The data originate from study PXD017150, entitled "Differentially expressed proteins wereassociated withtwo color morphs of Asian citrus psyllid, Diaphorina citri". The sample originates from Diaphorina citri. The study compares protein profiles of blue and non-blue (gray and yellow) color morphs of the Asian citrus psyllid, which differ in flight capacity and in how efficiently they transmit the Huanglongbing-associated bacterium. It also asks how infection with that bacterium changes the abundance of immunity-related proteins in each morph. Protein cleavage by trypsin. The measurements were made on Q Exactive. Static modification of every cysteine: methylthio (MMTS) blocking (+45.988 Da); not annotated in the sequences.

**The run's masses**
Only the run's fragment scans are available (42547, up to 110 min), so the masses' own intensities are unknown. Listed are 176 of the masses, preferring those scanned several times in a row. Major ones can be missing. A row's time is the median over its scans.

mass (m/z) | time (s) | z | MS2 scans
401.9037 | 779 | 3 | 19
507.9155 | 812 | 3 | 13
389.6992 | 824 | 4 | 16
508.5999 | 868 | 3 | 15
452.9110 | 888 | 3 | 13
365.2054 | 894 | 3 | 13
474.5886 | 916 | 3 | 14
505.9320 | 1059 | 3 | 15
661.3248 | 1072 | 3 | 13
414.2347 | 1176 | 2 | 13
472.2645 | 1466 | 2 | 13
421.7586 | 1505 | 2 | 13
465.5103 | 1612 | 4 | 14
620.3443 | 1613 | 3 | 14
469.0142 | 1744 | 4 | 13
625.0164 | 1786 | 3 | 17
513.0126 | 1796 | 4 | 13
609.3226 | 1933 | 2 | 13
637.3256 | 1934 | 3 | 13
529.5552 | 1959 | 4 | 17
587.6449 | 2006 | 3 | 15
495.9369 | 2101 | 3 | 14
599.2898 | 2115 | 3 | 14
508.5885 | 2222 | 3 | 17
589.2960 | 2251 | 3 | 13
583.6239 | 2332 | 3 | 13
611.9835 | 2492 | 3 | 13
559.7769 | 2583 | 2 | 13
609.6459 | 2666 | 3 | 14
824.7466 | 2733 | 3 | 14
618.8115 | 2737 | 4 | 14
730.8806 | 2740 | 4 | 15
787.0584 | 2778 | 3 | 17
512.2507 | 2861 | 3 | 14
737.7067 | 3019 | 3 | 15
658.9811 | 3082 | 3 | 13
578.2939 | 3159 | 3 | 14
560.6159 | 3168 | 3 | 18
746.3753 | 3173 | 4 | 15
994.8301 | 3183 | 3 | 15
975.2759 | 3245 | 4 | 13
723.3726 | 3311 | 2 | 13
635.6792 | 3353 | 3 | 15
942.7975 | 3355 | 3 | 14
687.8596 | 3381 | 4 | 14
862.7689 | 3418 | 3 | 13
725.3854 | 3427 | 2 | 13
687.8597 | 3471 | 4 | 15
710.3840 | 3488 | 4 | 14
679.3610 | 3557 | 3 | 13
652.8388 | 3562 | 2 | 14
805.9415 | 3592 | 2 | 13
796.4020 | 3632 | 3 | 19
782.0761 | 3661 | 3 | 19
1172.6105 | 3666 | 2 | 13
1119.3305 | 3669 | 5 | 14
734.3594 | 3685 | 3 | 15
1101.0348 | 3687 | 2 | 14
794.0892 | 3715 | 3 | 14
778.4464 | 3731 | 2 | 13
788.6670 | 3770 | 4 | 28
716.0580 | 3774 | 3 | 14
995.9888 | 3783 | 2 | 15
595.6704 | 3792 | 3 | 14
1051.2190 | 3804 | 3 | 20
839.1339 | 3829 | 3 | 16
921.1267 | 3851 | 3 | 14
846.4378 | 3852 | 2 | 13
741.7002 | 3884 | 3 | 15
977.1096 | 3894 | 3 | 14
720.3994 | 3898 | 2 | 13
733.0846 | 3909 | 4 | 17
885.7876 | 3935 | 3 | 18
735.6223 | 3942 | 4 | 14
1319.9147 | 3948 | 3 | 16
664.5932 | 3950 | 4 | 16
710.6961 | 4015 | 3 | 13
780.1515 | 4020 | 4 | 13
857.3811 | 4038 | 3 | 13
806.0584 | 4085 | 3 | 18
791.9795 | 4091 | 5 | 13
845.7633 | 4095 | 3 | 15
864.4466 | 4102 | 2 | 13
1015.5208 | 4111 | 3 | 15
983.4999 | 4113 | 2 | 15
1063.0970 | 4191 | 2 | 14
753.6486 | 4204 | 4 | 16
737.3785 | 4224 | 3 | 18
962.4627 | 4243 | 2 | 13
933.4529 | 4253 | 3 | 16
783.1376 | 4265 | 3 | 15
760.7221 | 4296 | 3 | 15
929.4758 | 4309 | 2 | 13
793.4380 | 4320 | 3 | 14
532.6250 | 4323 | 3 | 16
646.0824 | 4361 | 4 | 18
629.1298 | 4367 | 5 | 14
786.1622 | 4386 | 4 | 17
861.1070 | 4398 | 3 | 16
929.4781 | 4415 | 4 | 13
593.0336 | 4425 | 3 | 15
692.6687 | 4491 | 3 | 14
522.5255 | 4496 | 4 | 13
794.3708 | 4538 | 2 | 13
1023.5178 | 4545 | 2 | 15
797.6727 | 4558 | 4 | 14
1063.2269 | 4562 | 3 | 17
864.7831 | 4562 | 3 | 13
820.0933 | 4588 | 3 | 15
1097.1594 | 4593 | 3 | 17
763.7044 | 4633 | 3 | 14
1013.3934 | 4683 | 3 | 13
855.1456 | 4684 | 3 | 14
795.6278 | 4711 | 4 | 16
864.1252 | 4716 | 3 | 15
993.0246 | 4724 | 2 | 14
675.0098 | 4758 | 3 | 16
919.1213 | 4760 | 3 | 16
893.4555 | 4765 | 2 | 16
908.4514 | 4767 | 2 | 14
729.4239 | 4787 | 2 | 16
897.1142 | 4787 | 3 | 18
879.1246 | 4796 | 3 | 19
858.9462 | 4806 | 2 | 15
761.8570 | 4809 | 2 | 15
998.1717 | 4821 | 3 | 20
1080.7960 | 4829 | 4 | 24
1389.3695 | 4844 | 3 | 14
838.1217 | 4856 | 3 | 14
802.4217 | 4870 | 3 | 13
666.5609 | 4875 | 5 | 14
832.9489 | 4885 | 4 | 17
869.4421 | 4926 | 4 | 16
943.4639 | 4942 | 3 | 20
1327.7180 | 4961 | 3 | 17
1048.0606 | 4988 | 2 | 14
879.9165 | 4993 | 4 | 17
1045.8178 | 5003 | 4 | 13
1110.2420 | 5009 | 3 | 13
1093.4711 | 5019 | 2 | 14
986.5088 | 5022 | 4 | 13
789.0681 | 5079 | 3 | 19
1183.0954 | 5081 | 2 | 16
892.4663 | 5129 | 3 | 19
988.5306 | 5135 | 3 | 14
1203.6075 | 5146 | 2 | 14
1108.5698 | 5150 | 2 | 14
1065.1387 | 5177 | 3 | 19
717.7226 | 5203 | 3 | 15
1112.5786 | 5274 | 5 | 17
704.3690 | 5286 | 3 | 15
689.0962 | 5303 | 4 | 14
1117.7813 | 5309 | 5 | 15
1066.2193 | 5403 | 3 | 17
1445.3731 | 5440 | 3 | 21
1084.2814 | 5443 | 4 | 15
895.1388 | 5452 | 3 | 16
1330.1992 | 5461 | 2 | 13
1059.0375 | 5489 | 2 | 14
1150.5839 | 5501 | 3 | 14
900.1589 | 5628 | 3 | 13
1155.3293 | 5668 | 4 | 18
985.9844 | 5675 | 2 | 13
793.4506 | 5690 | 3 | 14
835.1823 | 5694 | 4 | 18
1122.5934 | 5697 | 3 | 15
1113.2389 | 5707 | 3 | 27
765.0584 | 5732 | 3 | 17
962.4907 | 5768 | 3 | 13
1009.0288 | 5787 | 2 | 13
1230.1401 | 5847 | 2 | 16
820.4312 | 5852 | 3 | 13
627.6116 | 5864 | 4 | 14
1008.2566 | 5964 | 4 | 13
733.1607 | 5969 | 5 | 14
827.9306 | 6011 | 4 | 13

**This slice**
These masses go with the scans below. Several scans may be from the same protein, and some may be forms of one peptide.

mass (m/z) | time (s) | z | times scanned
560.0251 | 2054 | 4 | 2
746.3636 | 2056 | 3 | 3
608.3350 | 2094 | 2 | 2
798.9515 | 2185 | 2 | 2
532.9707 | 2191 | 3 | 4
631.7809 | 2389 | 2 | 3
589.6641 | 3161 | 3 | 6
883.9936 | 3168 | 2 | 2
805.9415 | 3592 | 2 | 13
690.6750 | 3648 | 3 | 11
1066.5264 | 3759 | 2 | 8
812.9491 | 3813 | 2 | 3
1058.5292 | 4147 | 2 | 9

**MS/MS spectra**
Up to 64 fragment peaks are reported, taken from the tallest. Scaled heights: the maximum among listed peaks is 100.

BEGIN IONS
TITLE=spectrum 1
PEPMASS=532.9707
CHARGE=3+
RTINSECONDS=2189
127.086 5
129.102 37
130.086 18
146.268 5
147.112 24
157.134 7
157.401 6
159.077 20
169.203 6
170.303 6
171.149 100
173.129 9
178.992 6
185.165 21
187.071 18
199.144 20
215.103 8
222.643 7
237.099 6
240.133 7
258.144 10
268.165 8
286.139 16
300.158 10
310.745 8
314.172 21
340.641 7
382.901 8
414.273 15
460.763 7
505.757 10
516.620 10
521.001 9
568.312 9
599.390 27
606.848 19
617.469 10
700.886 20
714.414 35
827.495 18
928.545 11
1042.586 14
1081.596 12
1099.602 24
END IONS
Interpretation: VVDALGNTIDGKGPLK
Certainty: 0.99
Could also be: nothing close
From: ATP synthase subunit alpha, mitochondrial-like (LOC103521981, A0A3Q0JIG8)
Labelled peaks: {"a2+": 171.149, "y1-H2O+": 129.102, "y7+": 714.414, "y6+": 599.390, "y11+": 1099.602, "y1+": 147.112, "b3+": 314.172, "b2+": 199.144, "internal DA-CO": 159.077, "y12++": 606.848, "internal DA": 187.071, "y8+": 827.495, "y1-NH3+": 130.086, "internal VDA": 286.139, "y4+": 414.273, "y10+": 1042.586, "y11-H2O+": 1081.596, "y9+": 928.545, "internal GPL": 268.165, "internal VD": 215.103}

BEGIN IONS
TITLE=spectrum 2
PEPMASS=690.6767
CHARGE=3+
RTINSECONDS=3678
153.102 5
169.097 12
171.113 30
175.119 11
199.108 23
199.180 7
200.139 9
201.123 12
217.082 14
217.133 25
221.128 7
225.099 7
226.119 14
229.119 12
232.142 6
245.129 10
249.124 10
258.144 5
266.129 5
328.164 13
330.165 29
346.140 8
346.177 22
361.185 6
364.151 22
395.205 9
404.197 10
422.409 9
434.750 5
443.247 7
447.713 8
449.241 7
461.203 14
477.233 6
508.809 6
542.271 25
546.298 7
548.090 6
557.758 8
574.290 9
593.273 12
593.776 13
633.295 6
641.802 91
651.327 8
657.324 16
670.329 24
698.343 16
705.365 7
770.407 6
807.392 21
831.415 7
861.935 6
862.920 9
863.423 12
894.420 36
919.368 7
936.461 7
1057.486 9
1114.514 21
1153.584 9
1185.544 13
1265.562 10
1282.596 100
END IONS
Interpretation: TPFTDLLPAGYSHQFYGR
Certainty: 0.99
Could also be: nothing close
From: Uncharacterized protein LOC103512374 (LOC103512376, A0A1S4EFQ3)
Labelled peaks: {"y11+": 1282.596, "y11++": 641.802, "y7+": 894.420, "a2+": 171.113, "internal TDL": 330.165, "y4+": 542.271, "internal PF-CO": 217.133, "y5+": 670.329, "b2+": 199.108, "internal FTD": 364.151, "b3+": 346.177, "y6+": 807.392, "y9+": 1114.514, "y12++": 698.343, "b6-H2O+": 657.324, "internal PFTD": 461.203, "internal PAG": 226.119, "internal TD": 217.082, "y10+": 1185.544, "b3-H2O+": 328.164, "y10++ 13C": 593.776, "internal PA": 169.097, "y15++ 13C": 863.423, "internal DL": 229.119, "internal DL-CO": 201.123, "y10++": 593.273, "y1+": 175.119, "y6++": 404.197, "internal PF": 245.129, "y11-NH3+": 1265.562, "internal FT": 249.124, "y3+": 395.205, "y15++": 862.920, "internal PFTDL": 574.290, "y8+": 1057.486, "internal FTD-H2O": 346.140, "y9++": 557.758, "y7++": 447.713, "y16++": 936.461, "internal FT-CO": 221.128, "internal TDLL": 443.247, "internal SH": 225.099, "b7-H2O+": 770.407, "internal FTDL": 477.233, "y2+": 232.142, "y11-NH3++": 633.295}

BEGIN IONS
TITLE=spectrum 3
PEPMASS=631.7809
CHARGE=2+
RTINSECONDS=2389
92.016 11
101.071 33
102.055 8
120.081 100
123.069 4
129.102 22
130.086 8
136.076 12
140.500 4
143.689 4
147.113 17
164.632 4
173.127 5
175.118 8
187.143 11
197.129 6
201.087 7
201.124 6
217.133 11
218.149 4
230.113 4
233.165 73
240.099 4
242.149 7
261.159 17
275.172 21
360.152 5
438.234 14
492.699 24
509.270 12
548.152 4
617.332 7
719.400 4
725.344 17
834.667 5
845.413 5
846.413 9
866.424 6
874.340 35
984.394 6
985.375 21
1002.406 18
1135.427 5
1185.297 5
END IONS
Interpretation: FLQCSEAYGAK
Certainty: 0.99
Could also be: nothing close
From: Uncharacterized protein LOC103512374 (LOC103512376, A0A1S4EFQ3)
Labelled peaks: {"imm F": 120.081, "a2+": 233.165, "y8+": 874.340, "imm Q": 101.071, "y9-H2O++": 492.699, "y1-H2O+": 129.102, "y9-NH3+": 985.375, "y3+": 275.172, "y9+": 1002.406, "y7+": 725.344, "b2+": 261.159, "y1+": 147.113, "y4+": 438.234, "imm Y": 136.076, "y5+": 509.270, "imm E": 102.055, "y1-NH3+": 130.086, "internal LQ": 242.149, "internal EA": 201.087, "y2-NH3+": 201.124, "y9-H2O+": 984.394, "y2+": 218.149}

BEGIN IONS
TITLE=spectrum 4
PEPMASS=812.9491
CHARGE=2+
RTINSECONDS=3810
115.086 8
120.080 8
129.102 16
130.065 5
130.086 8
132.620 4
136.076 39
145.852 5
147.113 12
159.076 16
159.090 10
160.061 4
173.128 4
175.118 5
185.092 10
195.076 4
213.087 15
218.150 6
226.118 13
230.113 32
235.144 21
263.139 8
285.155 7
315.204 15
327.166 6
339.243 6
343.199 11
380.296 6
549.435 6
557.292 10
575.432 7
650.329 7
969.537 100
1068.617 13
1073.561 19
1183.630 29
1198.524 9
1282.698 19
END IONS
Interpretation: TGAIVDVPVGE(me)DLLGR
Certainty: 0.25
Could also be: TGAIVDVPVGED(me)LLGR, probability 0.10
The doubt is over which residue is modified.
From: ATP synthase subunit alpha, mitochondrial-like (LOC103521981, A0A3Q0JIG8), if the peptide is right
Labelled peaks (top candidate): {"y9+": 969.537, "b3+": 230.113, "y11+": 1183.630, "y12+": 1282.698, "b2+": 159.076, "a4+": 315.204, "b4+": 343.199, "b6+": 557.292, "y1+": 175.118}

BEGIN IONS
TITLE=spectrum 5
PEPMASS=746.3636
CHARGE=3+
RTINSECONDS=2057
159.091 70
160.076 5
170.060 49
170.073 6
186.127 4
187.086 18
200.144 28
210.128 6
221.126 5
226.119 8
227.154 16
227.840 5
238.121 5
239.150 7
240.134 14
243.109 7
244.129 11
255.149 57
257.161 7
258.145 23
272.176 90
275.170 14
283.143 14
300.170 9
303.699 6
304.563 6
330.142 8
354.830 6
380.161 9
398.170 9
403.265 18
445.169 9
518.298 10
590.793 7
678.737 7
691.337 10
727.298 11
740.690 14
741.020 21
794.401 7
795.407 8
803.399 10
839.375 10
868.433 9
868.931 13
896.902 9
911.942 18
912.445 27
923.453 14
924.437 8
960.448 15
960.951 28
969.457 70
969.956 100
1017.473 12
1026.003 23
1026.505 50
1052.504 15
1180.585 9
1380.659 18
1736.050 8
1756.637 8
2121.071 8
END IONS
Interpretation: WLDSNQLAEKEEFEDKQK
Certainty: 0.99
Could also be: nothing close
From: Heat shock 70 kDa protein cognate 4 (LOC103522980, A0A1S3DSA6)
Labelled peaks: {"y16++ 13C": 969.956, "a2+": 272.176, "imm W": 159.091, "y16++": 969.457, "y17++ 13C": 1026.505, "y16-NH3++": 960.951, "y15++ 13C": 912.445, "y2-NH3+": 258.145, "y17++": 1026.003, "parent-NH3+++ 13C": 741.020, "y3+": 403.265, "y15++": 911.942, "y11+": 1380.659, "y8+": 1052.504, "y16-H2O++": 960.448, "y2+": 275.170, "parent-NH3+++": 740.690, "y7+": 923.453, "y14++ 13C": 868.931, "y17-NH3++": 1017.473, "b6-NH3+": 727.298, "internal DK": 244.129, "y4+": 518.298, "y14++": 868.433, "y9+": 1180.585, "b2+": 300.170, "internal DSNQ": 445.169, "internal SNQ": 330.142, "internal NQ": 243.109, "y6+": 794.401, "y2-H2O+": 257.161, "y9++": 590.793}

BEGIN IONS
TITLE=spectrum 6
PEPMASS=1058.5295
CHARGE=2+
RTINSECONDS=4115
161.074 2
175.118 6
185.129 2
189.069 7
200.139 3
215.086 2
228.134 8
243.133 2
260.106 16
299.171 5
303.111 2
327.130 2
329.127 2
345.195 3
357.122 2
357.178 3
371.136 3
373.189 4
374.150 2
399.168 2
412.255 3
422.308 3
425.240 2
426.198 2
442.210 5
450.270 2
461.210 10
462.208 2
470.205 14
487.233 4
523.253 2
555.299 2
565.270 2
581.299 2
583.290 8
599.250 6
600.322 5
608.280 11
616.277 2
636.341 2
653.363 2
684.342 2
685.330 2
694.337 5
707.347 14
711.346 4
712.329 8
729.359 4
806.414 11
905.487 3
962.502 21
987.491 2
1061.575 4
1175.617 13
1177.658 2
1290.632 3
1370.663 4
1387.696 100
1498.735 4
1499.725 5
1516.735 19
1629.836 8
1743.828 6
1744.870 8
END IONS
Interpretation: GMALNLEPDNVGVVVFGNDR
Certainty: 0.99
Could also be: nothing close
From: ATP synthase subunit alpha, mitochondrial-like (LOC103521981, A0A3Q0JIG8)
Labelled peaks: {"y13+": 1387.696, "y9+": 962.502, "y14+": 1516.735, "b3+": 260.106, "b5-NH3+": 470.205, "y6+": 707.347, "y11+": 1175.617, "y7+": 806.414, "y5+": 608.280, "y4+": 461.210, "b7-NH3+": 712.329, "b6-NH3+": 583.290, "internal LN": 228.134, "y15+": 1629.836, "b2+": 189.069, "y1+": 175.118, "y14-NH3+": 1499.725, "internal ALN": 299.171, "b6+": 600.322, "b7+": 729.359, "y13-NH3+": 1370.663, "y10+": 1061.575, "b4+": 373.189, "y14-H2O+": 1498.735, "b5+": 487.233, "b7-H2O+": 711.346, "internal ALNL": 412.255, "internal LN-CO": 200.139, "a4+": 345.195, "y12+": 1290.632, "internal NLE": 357.178, "y8+": 905.487, "a2+": 161.074, "internal PDN": 327.130, "internal PDNV": 426.198, "internal LE": 243.133, "internal AL": 185.129}

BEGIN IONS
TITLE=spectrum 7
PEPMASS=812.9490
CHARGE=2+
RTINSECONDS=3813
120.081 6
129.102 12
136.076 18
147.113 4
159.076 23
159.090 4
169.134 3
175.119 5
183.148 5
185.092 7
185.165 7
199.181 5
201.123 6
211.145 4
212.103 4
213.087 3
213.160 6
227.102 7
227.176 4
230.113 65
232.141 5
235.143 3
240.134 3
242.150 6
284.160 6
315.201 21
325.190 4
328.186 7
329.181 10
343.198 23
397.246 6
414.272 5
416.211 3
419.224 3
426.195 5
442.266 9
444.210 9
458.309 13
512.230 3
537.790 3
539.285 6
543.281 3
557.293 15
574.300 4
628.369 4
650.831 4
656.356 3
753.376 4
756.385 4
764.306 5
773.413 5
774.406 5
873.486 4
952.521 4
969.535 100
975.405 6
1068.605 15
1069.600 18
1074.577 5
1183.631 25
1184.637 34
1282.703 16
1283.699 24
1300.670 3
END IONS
Interpretation: TGAIVDVPVGE(me)DLLGR
Certainty: 0.65
Could also be: TGAIVDVPVGED(me)LLGR, probability 0.25
The doubt is over which residue is modified.
From: ATP synthase subunit alpha, mitochondrial-like (LOC103521981, A0A3Q0JIG8)
Labelled peaks (top candidate): {"y9+": 969.535, "b3+": 230.113, "y11+ 13C": 1184.637, "y11+": 1183.631, "y12+ 13C": 1283.699, "b2+": 159.076, "b4+": 343.198, "a4+": 315.201, "y10+ 13C": 1069.600, "y12+": 1282.703, "y10+": 1068.605, "b6+": 557.293, "y4+": 458.309, "b5+": 442.266, "internal IV-CO": 185.165, "internal IVD": 328.186, "b6-H2O+": 539.285, "internal GAI": 242.150, "internal IV": 213.160, "y7+": 773.413, "y2+": 232.141, "y1+": 175.119, "a5+": 414.272, "internal LL-CO": 199.181, "a7+": 628.369, "y7-NH3+": 756.385, "b3-H2O+": 212.103, "b4-H2O+": 325.190, "internal LL": 227.176, "b7+": 656.356}

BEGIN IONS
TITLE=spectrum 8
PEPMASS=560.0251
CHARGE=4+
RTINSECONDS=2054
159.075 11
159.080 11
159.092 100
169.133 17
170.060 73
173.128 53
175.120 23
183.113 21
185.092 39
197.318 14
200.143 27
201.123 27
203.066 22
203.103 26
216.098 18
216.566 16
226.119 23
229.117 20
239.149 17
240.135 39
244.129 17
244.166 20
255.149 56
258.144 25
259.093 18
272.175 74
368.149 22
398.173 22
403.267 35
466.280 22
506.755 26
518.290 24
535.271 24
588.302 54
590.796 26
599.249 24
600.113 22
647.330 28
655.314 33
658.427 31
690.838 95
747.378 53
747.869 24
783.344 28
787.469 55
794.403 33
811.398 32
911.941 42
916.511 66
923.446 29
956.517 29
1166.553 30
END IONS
The same neutral mass as scan 5, at another charge and at about the same time. Shared peaks include scan 5's y3+, y4+, y6+, y7+, y9++ and y15++.
Interpretation: WLDSNQLAEKEEFEDKQK
Certainty: 0.99
Could also be: nothing close
From: Heat shock 70 kDa protein cognate 4 (LOC103522980, A0A1S3DSA6)
Labelled peaks: {"imm W": 159.092, "y11++": 690.838, "a2+": 272.175, "y12++": 747.378, "y15++": 911.941, "y3+": 403.267, "y6+": 794.403, "y10++": 655.314, "y13++": 811.398, "y7+": 923.446, "y5+": 647.330, "y9++": 590.796, "y2-NH3+": 258.144, "b5-NH3+": 599.249, "y4+": 518.290}

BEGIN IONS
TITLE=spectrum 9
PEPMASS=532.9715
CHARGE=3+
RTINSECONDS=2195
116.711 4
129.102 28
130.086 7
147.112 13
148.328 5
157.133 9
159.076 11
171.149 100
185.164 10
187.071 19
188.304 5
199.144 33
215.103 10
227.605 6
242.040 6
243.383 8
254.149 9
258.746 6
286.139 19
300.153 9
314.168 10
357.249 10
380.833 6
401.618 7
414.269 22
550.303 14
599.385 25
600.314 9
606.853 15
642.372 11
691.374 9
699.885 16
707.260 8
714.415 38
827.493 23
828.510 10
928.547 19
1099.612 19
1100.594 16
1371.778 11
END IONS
The same precursor as scan 1 and at about the same time. The peaks in common include scan 1's y1+, y4+, y6+, y7+, y8+, y9+, y11+ and y12++.
Interpretation: VVDALGNTIDGKGPLK
Certainty: 0.99
Could also be: nothing close
From: ATP synthase subunit alpha, mitochondrial-like (LOC103521981, A0A3Q0JIG8)
Labelled peaks: {"a2+": 171.149, "y7+": 714.415, "b2+": 199.144, "y1-H2O+": 129.102, "y6+": 599.385, "y8+": 827.493, "y4+": 414.269, "y11+": 1099.612, "internal DA": 187.071, "internal VDA": 286.139, "y9+": 928.547, "y14++": 699.885, "y12++": 606.853, "y11++": 550.303, "y1+": 147.112, "internal DA-CO": 159.076, "y13++": 642.372, "b3+": 314.168, "y3+": 357.249, "internal VD": 215.103, "y14-NH3++": 691.374, "internal DAL": 300.153, "y1-NH3+": 130.086}

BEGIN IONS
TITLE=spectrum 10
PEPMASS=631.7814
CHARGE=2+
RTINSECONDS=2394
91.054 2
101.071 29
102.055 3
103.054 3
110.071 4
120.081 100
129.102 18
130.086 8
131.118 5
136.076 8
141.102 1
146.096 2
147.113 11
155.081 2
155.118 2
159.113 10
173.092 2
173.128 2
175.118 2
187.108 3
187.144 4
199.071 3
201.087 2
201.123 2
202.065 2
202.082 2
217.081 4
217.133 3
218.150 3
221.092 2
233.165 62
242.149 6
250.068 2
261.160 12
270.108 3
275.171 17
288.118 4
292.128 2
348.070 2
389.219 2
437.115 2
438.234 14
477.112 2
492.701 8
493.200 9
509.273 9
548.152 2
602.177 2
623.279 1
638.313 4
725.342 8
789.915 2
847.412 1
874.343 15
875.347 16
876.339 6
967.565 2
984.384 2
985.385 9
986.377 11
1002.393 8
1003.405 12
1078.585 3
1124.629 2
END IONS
The same precursor as scan 3 and at about the same time. Recurring here: that scan's y1+, y2+, y3+, y4+, y5+, y7+, y8+ and y9+.
Interpretation: FLQCSEAYGAK
Certainty: 0.99
Could also be: nothing close
From: Uncharacterized protein LOC103512374 (LOC103512376, A0A1S4EFQ3)
Labelled peaks: {"imm F": 120.081, "a2+": 233.165, "imm Q": 101.071, "y1-H2O+": 129.102, "y3+": 275.171, "y8+ 13C": 875.347, "y8+": 874.343, "y4+": 438.234, "b2+": 261.160, "y1+": 147.113, "y5+": 509.273, "y9-H2O++ 13C": 493.200, "y9-H2O++": 492.701, "y7+": 725.342, "y1-NH3+": 130.086, "y9+": 1002.393, "imm Y": 136.076, "internal LQ": 242.149, "internal SEA": 288.118, "y6+": 638.313, "internal SE": 217.081, "imm E": 102.055, "y2+": 218.150, "internal SE-H2O": 199.071, "internal SEA-H2O": 270.108, "internal EA": 201.087, "internal CSEA": 437.115, "b3+": 389.219, "internal AYG": 292.128, "y9-H2O+": 984.384, "y2-NH3+": 201.123, "internal YG": 221.092, "internal EA-CO": 173.092}

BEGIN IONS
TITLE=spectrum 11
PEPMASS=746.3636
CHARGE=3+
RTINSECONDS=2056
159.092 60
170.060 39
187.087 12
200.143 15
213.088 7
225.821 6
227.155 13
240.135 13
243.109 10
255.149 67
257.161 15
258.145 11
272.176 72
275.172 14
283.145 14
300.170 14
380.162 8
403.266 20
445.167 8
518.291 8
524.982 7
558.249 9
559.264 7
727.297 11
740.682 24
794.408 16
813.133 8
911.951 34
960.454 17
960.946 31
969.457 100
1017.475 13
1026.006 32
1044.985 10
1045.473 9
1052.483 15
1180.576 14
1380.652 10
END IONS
Same precursor as scan 5 and at about the same time. Recurring here: that scan's y4+, y6+, y8+, y9+, y11+, y15++, y16++ and y17++.
Interpretation: WLDSNQLAEKEEFEDKQK
Certainty: 0.99
Could also be: nothing close
From: Heat shock 70 kDa protein cognate 4 (LOC103522980, A0A1S3DSA6)
Labelled peaks: {"y16++": 969.457, "a2+": 272.176, "imm W": 159.092, "y15++": 911.951, "y17++": 1026.006, "y16-NH3++": 960.946, "parent-NH3+++": 740.682, "y3+": 403.266, "y16-H2O++": 960.454, "y6+": 794.408, "y2-H2O+": 257.161, "y8+": 1052.483, "y2+": 275.172, "y9+": 1180.576, "b2+": 300.170, "y17-NH3++": 1017.475, "y2-NH3+": 258.145, "b6-NH3+": 727.297, "y11+": 1380.652, "internal NQ": 243.109, "y4+": 518.291, "internal DSNQ": 445.167}

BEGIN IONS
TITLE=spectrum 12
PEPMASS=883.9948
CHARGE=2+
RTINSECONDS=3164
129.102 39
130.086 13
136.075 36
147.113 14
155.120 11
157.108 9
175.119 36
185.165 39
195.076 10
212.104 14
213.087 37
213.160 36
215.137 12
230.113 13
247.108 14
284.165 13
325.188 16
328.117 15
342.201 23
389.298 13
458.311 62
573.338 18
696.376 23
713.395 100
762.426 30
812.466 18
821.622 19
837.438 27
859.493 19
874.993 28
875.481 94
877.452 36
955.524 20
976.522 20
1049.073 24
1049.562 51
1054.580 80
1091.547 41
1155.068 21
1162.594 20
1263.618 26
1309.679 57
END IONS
Interpretation: RTGAIVDVPVGEDLLGR
Certainty: 0.90
Could also be: nothing close
From: ATP synthase subunit alpha, mitochondrial-like (LOC103521981, A0A3Q0JIG8)
Labelled peaks: {"b7+": 713.395, "parent-NH3++": 875.481, "y4+": 458.311, "b13+": 1309.679, "internal IV-CO": 185.165, "internal IV": 213.160, "y1+": 175.119, "parent-H2O++": 874.993, "internal DLL": 342.201, "b7-NH3+": 696.376, "y9+": 955.524, "b8+": 812.466, "y5+": 573.338, "internal TGA-H2O": 212.104, "internal TGA": 230.113, "y1-H2O+": 157.108}

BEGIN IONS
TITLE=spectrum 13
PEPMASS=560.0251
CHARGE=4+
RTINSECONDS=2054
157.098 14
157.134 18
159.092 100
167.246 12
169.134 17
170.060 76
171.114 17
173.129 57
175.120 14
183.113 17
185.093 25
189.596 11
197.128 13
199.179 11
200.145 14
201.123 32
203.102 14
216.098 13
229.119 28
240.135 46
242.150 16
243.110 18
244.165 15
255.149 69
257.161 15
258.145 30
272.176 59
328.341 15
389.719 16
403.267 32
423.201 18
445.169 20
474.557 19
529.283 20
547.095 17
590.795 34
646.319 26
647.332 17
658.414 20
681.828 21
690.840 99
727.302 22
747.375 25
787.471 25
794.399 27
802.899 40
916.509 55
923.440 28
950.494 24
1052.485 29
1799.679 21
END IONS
The same precursor as scan 8 and at about the same time. Shared peaks include that scan's y3+, y5+, y6+, y7+, y9++, y11++ and y12++.
Interpretation: WLDSNQLAEKEEFEDKQK
Certainty: 0.90
Could also be: nothing close
From: Heat shock 70 kDa protein cognate 4 (LOC103522980, A0A1S3DSA6)
Labelled peaks: {"imm W": 159.092, "y11++": 690.840, "a2+": 272.176, "y13-NH3++": 802.899, "y9++": 590.795, "internal LD-CO": 201.123, "y3+": 403.267, "y2-NH3+": 258.145, "y8+": 1052.485, "internal LD": 229.119, "y7+": 923.440, "y6+": 794.399, "y10-H2O++": 646.319, "y12++": 747.375, "b6-NH3+": 727.302, "y11-H2O++": 681.828, "internal DSNQ": 445.169, "internal NQ": 243.110, "y5+": 647.332, "internal QL": 242.150, "y2-H2O+": 257.161}

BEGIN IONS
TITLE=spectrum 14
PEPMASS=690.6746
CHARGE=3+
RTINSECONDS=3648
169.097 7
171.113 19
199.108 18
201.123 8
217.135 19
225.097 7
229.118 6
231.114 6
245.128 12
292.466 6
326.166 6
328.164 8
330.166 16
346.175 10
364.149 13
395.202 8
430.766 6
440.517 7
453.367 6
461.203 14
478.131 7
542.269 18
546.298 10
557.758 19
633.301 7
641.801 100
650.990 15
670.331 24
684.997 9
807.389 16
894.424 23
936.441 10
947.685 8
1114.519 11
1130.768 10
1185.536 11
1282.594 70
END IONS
The same precursor as scan 2 and at about the same time. Shared peaks include scan 2's y6+, y7+, y9+, y9++, y10+, y11+, y11++ and y16++.
Interpretation: TPFTDLLPAGYSHQFYGR
Certainty: 0.99
Could also be: nothing close
From: Uncharacterized protein LOC103512374 (LOC103512376, A0A1S4EFQ3)
Labelled peaks: {"y11++": 641.801, "y11+": 1282.594, "y5+": 670.331, "y7+": 894.424, "internal PF-CO": 217.135, "y9++": 557.758, "a2+": 171.113, "b2+": 199.108, "y4+": 542.269, "y6+": 807.389, "internal TDL": 330.166, "internal PFTD": 461.203, "internal FTD": 364.149, "internal PF": 245.128, "y9+": 1114.519, "y10+": 1185.536, "b3+": 346.175, "y16++": 936.441, "parent-NH3+++": 684.997, "internal DL-CO": 201.123, "y3+": 395.202, "b3-H2O+": 328.164, "internal SH": 225.097, "internal PA": 169.097, "internal DL": 229.118}

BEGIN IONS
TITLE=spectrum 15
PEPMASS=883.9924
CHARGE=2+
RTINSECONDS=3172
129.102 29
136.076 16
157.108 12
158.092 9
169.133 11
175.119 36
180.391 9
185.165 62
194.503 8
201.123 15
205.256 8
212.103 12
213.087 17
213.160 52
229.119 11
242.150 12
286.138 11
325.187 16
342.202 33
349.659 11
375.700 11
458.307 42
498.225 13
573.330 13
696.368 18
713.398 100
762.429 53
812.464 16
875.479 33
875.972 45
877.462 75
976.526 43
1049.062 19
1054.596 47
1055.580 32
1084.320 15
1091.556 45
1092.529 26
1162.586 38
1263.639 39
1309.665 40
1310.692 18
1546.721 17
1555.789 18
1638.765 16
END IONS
Same precursor as scan 12 and at about the same time. The peaks in common include that scan's b7+, b8+, b13+, y1+, y4+ and y5+.
Interpretation: RTGAIVDVPVGEDLLGR
Certainty: 0.90
Could also be: nothing close
From: ATP synthase subunit alpha, mitochondrial-like (LOC103521981, A0A3Q0JIG8)
Labelled peaks: {"b7+": 713.398, "y10+": 1054.596, "y4+": 458.307, "b13+": 1309.665, "y1+": 175.119, "parent-NH3++": 875.479, "internal DLL": 342.202, "b7-NH3+": 696.368, "b8+": 812.464, "y5+": 573.330, "y1-H2O+": 157.108, "internal GAI": 242.150, "internal VGE": 286.138, "y1-NH3+": 158.092}

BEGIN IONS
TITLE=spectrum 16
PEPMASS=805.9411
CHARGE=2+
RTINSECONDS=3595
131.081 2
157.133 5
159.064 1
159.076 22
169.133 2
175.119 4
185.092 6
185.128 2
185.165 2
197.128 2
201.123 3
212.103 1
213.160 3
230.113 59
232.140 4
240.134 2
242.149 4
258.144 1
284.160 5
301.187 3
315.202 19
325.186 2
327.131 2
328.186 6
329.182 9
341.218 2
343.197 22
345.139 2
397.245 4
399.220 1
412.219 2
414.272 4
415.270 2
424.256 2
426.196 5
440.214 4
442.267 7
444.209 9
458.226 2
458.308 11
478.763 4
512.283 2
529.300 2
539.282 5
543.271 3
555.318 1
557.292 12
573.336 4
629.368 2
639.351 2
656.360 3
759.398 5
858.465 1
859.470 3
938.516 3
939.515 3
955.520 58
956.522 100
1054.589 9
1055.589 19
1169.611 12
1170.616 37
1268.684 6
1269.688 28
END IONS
Against scan 15, the neutral mass is about 156.10 Da lighter. Recurring here: that scan's y1+, y4+, y5+ and y10+. Shifted by that mass: that scan's b7+ to 557.292 (b6+ here), b8+ to 656.360 (b7+ here).
Interpretation: TGAIVDVPVGEDLLGR
Certainty: 0.99
Could also be: nothing close
From: ATP synthase subunit alpha, mitochondrial-like (LOC103521981, A0A3Q0JIG8)
Labelled peaks: {"b3+": 230.113, "y9+": 955.520, "b4+": 343.197, "b2+": 159.076, "a4+": 315.202, "b6+": 557.292, "y11+": 1169.611, "y4+": 458.308, "y10+": 1054.589, "b5+": 442.267, "internal IVD": 328.186, "y12+": 1268.684, "b6-H2O+": 539.282, "y7+": 759.398, "internal AI-CO": 157.133, "y5+": 573.336, "y2+": 232.140, "y1+": 175.119, "a5+": 414.272, "internal GAI": 242.149, "b7+": 656.360, "internal IV": 213.160, "b4-H2O+": 325.186, "a2+": 131.081, "internal VP-CO": 169.133, "b5-H2O+": 424.256, "internal IV-CO": 185.165, "internal AI": 185.128, "a6+": 529.300, "internal VP": 197.128, "internal GAIV": 341.218, "y8+": 858.465, "b3-H2O+": 212.103, "internal AIVD": 399.220}

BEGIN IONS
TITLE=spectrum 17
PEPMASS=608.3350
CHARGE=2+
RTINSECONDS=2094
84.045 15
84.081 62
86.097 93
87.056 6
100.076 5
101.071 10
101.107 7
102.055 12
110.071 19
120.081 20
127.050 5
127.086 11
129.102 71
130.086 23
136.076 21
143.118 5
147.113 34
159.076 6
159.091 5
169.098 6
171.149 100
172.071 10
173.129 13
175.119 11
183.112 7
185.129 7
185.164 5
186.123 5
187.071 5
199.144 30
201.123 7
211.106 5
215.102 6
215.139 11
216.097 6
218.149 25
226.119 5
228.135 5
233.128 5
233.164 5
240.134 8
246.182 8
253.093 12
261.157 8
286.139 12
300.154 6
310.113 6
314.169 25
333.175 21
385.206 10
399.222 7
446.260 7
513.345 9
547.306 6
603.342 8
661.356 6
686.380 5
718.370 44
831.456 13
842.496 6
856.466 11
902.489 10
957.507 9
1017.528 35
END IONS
Interpretation: unassigned

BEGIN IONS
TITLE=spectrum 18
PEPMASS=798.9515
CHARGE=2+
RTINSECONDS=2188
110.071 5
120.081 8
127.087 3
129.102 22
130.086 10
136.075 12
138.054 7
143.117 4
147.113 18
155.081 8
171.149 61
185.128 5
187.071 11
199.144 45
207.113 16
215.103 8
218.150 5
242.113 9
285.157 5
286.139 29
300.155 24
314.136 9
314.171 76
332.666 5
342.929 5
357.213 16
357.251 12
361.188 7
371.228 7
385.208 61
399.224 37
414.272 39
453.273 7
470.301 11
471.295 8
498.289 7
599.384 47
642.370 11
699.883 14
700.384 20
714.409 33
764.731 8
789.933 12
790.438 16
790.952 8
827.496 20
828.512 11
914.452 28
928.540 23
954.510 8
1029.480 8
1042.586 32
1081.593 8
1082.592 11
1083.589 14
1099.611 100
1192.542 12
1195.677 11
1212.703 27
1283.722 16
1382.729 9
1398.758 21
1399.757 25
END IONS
Same neutral mass as scan 1, in a different charge state and at about the same time. The peaks in common include that scan's y1+, y4+, y6+, y7+, y8+, y9+, y10+ and y11+.
Interpretation: VVDALGNTIDGKGPLK
Certainty: 0.99
Could also be: nothing close
From: ATP synthase subunit alpha, mitochondrial-like (LOC103521981, A0A3Q0JIG8)
Labelled peaks: {"y11+": 1099.611, "b3+": 314.171, "b4+": 385.208, "a2+": 171.149, "y6+": 599.384, "b2+": 199.144, "y4+": 414.272, "internal VDAL": 399.224, "y7+": 714.409, "y10+": 1042.586, "internal VDA": 286.139, "y12+": 1212.703, "y14+ 13C": 1399.757, "internal DAL": 300.155, "y9+": 928.540, "y1-H2O+": 129.102, "y14+": 1398.758, "y8+": 827.496, "y14++ 13C": 700.384, "y1+": 147.113, "parent-NH3++": 790.438, "a4+": 357.213, "y13+": 1283.722, "y14++": 699.883, "y11-NH3+ 13C": 1083.589, "y3+": 357.251, "parent-H2O++": 789.933, "y13++": 642.370, "y12-NH3+": 1195.677, "y11-NH3+": 1082.592, "internal DA": 187.071, "y1-NH3+": 130.086, "internal GP": 155.081, "internal VD": 215.103, "y11-H2O+": 1081.593, "b5+": 498.289, "internal LGN": 285.157, "internal AL": 185.128, "internal GP-CO": 127.087}

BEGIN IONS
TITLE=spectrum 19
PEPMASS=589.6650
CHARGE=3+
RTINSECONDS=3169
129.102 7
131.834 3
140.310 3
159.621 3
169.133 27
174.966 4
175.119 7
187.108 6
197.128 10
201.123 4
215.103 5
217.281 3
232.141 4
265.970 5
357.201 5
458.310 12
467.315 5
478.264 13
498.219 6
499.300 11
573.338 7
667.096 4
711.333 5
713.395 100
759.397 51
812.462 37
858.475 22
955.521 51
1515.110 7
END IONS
The same neutral mass as scan 12, at another charge and at about the same time. Recurring here: that scan's b7+, b8+, y1+, y4+, y5+ and y9+.
Interpretation: RTGAIVDVPVGEDLLGR
Certainty: 0.99
Could also be: nothing close
From: ATP synthase subunit alpha, mitochondrial-like (LOC103521981, A0A3Q0JIG8)
Labelled peaks: {"b7+": 713.395, "y7+": 759.397, "y9+": 955.521, "b8+": 812.462, "internal VP-CO": 169.133, "y8+": 858.475, "y9++": 478.264, "y4+": 458.310, "b5+": 499.300, "internal VP": 197.128, "y5+": 573.338, "y1+": 175.119, "internal PVGED": 498.219, "internal VD-CO": 187.108, "internal VD": 215.103, "b7++": 357.201, "y2+": 232.141}

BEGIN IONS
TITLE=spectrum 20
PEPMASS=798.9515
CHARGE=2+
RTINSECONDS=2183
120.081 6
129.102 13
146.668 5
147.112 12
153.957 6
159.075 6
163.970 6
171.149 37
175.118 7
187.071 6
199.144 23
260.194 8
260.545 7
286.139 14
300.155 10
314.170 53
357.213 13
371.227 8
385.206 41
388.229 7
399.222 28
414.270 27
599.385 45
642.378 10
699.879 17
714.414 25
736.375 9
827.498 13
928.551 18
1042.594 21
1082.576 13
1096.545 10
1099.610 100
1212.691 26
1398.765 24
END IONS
Same precursor as scan 18 and at about the same time. The peaks in common include scan 18's y8+, y9+, y10+, y11+, y12+, y13++, y14+ and y14++.
Interpretation: VVDALGNTIDGKGPLK
Certainty: 0.99
Could also be: nothing close
From: ATP synthase subunit alpha, mitochondrial-like (LOC103521981, A0A3Q0JIG8)
Labelled peaks: {"y11+": 1099.610, "b3+": 314.170, "y6+": 599.385, "b4+": 385.206, "a2+": 171.149, "internal VDAL": 399.222, "y4+": 414.270, "y12+": 1212.691, "y7+": 714.414, "y14+": 1398.765, "b2+": 199.144, "y10+": 1042.594, "y9+": 928.551, "y14++": 699.879, "internal VDA": 286.139, "y1-H2O+": 129.102, "y8+": 827.498, "a4+": 357.213, "y11-NH3+": 1082.576, "y1+": 147.112, "y13++": 642.378, "internal DAL": 300.155, "y2+": 260.194, "internal DA-CO": 159.075, "internal DA": 187.071}

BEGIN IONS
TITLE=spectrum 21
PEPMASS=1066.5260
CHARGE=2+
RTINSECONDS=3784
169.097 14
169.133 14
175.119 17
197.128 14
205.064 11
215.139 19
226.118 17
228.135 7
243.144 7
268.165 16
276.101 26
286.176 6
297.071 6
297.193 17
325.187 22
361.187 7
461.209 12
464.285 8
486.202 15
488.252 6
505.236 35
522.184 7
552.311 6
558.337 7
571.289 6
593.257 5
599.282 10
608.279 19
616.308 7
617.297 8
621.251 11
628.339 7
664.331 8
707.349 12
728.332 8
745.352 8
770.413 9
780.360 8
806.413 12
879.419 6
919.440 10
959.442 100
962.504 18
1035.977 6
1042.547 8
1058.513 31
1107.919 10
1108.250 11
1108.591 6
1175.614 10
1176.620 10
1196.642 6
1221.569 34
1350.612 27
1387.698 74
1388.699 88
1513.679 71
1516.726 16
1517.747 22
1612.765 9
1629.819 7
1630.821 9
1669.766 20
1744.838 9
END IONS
Relative to scan 6, this peptide measures about 15.99 Da heavier. The peaks in common include scan 6's y5+, y6+, y7+, y9+, y11+, y13+, y14+ and y15+. Shifted by that mass: scan 6's b2+ to 205.064, b3+ to 276.101, b6+ to 616.308, b7+ to 745.352.
Interpretation: GM(ox)ALNLEPDNVGVVVFGNDR
Certainty: 0.99
Could also be: nothing close
From: ATP synthase subunit alpha, mitochondrial-like (LOC103521981, A0A3Q0JIG8)
Labelled peaks: {"y13+ 13C": 1388.699, "y13+": 1387.698, "b3+": 276.101, "b4-CH4SO+": 325.187, "y5+": 608.279, "y9+": 962.504, "y1+": 175.119, "y14+": 1516.726, "b5-NH3+": 486.202, "y6+": 707.349, "y7+": 806.413, "y4+": 461.209, "b2+": 205.064, "b6-NH3+": 599.282, "y11+ 13C": 1176.620, "y11+": 1175.614, "y15+ 13C": 1630.821, "b7+": 745.352, "b7-NH3+": 728.332, "b6+": 616.308, "y15+": 1629.819, "b6-CH4SO+": 552.311}
Likely also present: FCPAGVYEYVPLEDGSGER/2 at m/z 1067.47, with b2+ 297.071, y5+ 505.236, b5+ 522.184, b6+ 621.251, y9+ 959.442, y10+ 1058.513, y11+ 1221.569, y12+ 1350.612, y13+ 1513.679, y15+ 1669.766

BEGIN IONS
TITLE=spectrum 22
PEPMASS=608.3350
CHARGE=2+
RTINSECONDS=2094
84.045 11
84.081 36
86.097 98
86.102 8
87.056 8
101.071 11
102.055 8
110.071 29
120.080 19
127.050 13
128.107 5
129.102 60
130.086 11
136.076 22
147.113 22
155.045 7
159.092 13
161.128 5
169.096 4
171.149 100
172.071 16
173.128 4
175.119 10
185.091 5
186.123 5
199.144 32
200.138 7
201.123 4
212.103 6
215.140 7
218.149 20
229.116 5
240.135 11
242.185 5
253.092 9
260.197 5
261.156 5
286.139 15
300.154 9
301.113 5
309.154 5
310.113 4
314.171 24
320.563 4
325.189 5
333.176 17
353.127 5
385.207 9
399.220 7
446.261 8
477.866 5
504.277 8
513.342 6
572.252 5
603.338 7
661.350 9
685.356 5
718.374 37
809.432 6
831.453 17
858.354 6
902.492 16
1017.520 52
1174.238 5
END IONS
Interpretation: not identified

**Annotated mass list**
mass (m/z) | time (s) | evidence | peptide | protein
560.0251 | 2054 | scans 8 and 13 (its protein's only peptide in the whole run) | WLDSNQLAEKEEFEDKQK | Heat shock 70 kDa protein cognate 4 (A0A1S3DSA6) (rests on one peptide)
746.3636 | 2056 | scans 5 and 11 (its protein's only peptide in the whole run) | WLDSNQLAEKEEFEDKQK | Heat shock 70 kDa protein cognate 4 (A0A1S3DSA6) (rests on one peptide)
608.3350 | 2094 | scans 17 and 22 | unknown | -
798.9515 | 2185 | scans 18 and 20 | VVDALGNTIDGKGPLK | ATP synthase subunit alpha, mitochondrial-like (A0A3Q0JIG8)
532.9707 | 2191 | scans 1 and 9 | VVDALGNTIDGKGPLK | ATP synthase subunit alpha, mitochondrial-like (A0A3Q0JIG8)
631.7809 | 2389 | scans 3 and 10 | FLQCSEAYGAK | Uncharacterized protein LOC103512374 (A0A1S4EFQ3)
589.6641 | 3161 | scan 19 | RTGAIVDVPVGEDLLGR | ATP synthase subunit alpha, mitochondrial-like (A0A3Q0JIG8)
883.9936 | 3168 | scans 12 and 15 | RTGAIVDVPVGEDLLGR | ATP synthase subunit alpha, mitochondrial-like (A0A3Q0JIG8)
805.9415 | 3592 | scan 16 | TGAIVDVPVGEDLLGR | ATP synthase subunit alpha, mitochondrial-like (A0A3Q0JIG8)
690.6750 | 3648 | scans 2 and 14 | TPFTDLLPAGYSHQFYGR | Uncharacterized protein LOC103512374 (A0A1S4EFQ3)
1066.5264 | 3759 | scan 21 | GM(ox)ALNLEPDNVGVVVFGNDR | ATP synthase subunit alpha, mitochondrial-like (A0A3Q0JIG8)
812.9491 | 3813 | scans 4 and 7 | TGAIVDVPVGE(me)DLLGR (site uncertain) | ATP synthase subunit alpha, mitochondrial-like (A0A3Q0JIG8)
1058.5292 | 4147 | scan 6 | GMALNLEPDNVGVVVFGNDR | ATP synthase subunit alpha, mitochondrial-like (A0A3Q0JIG8)

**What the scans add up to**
- Scans 1, 6, 7, 9, 12, 15, 16, 18, 19, 20 and 21: 4 peptides of ATP synthase subunit alpha, mitochondrial-like (LOC103521981, A0A3Q0JIG8). These scans cover residues 10-29 and 39-71 of its 99 residues. Scan 4 may belong here too.
- Scans 2, 3, 10 and 14: 2 peptides of Uncharacterized protein LOC103512374 (LOC103512376, A0A1S4EFQ3). These scans cover residues 8-25 and 33-43 of its 109 residues.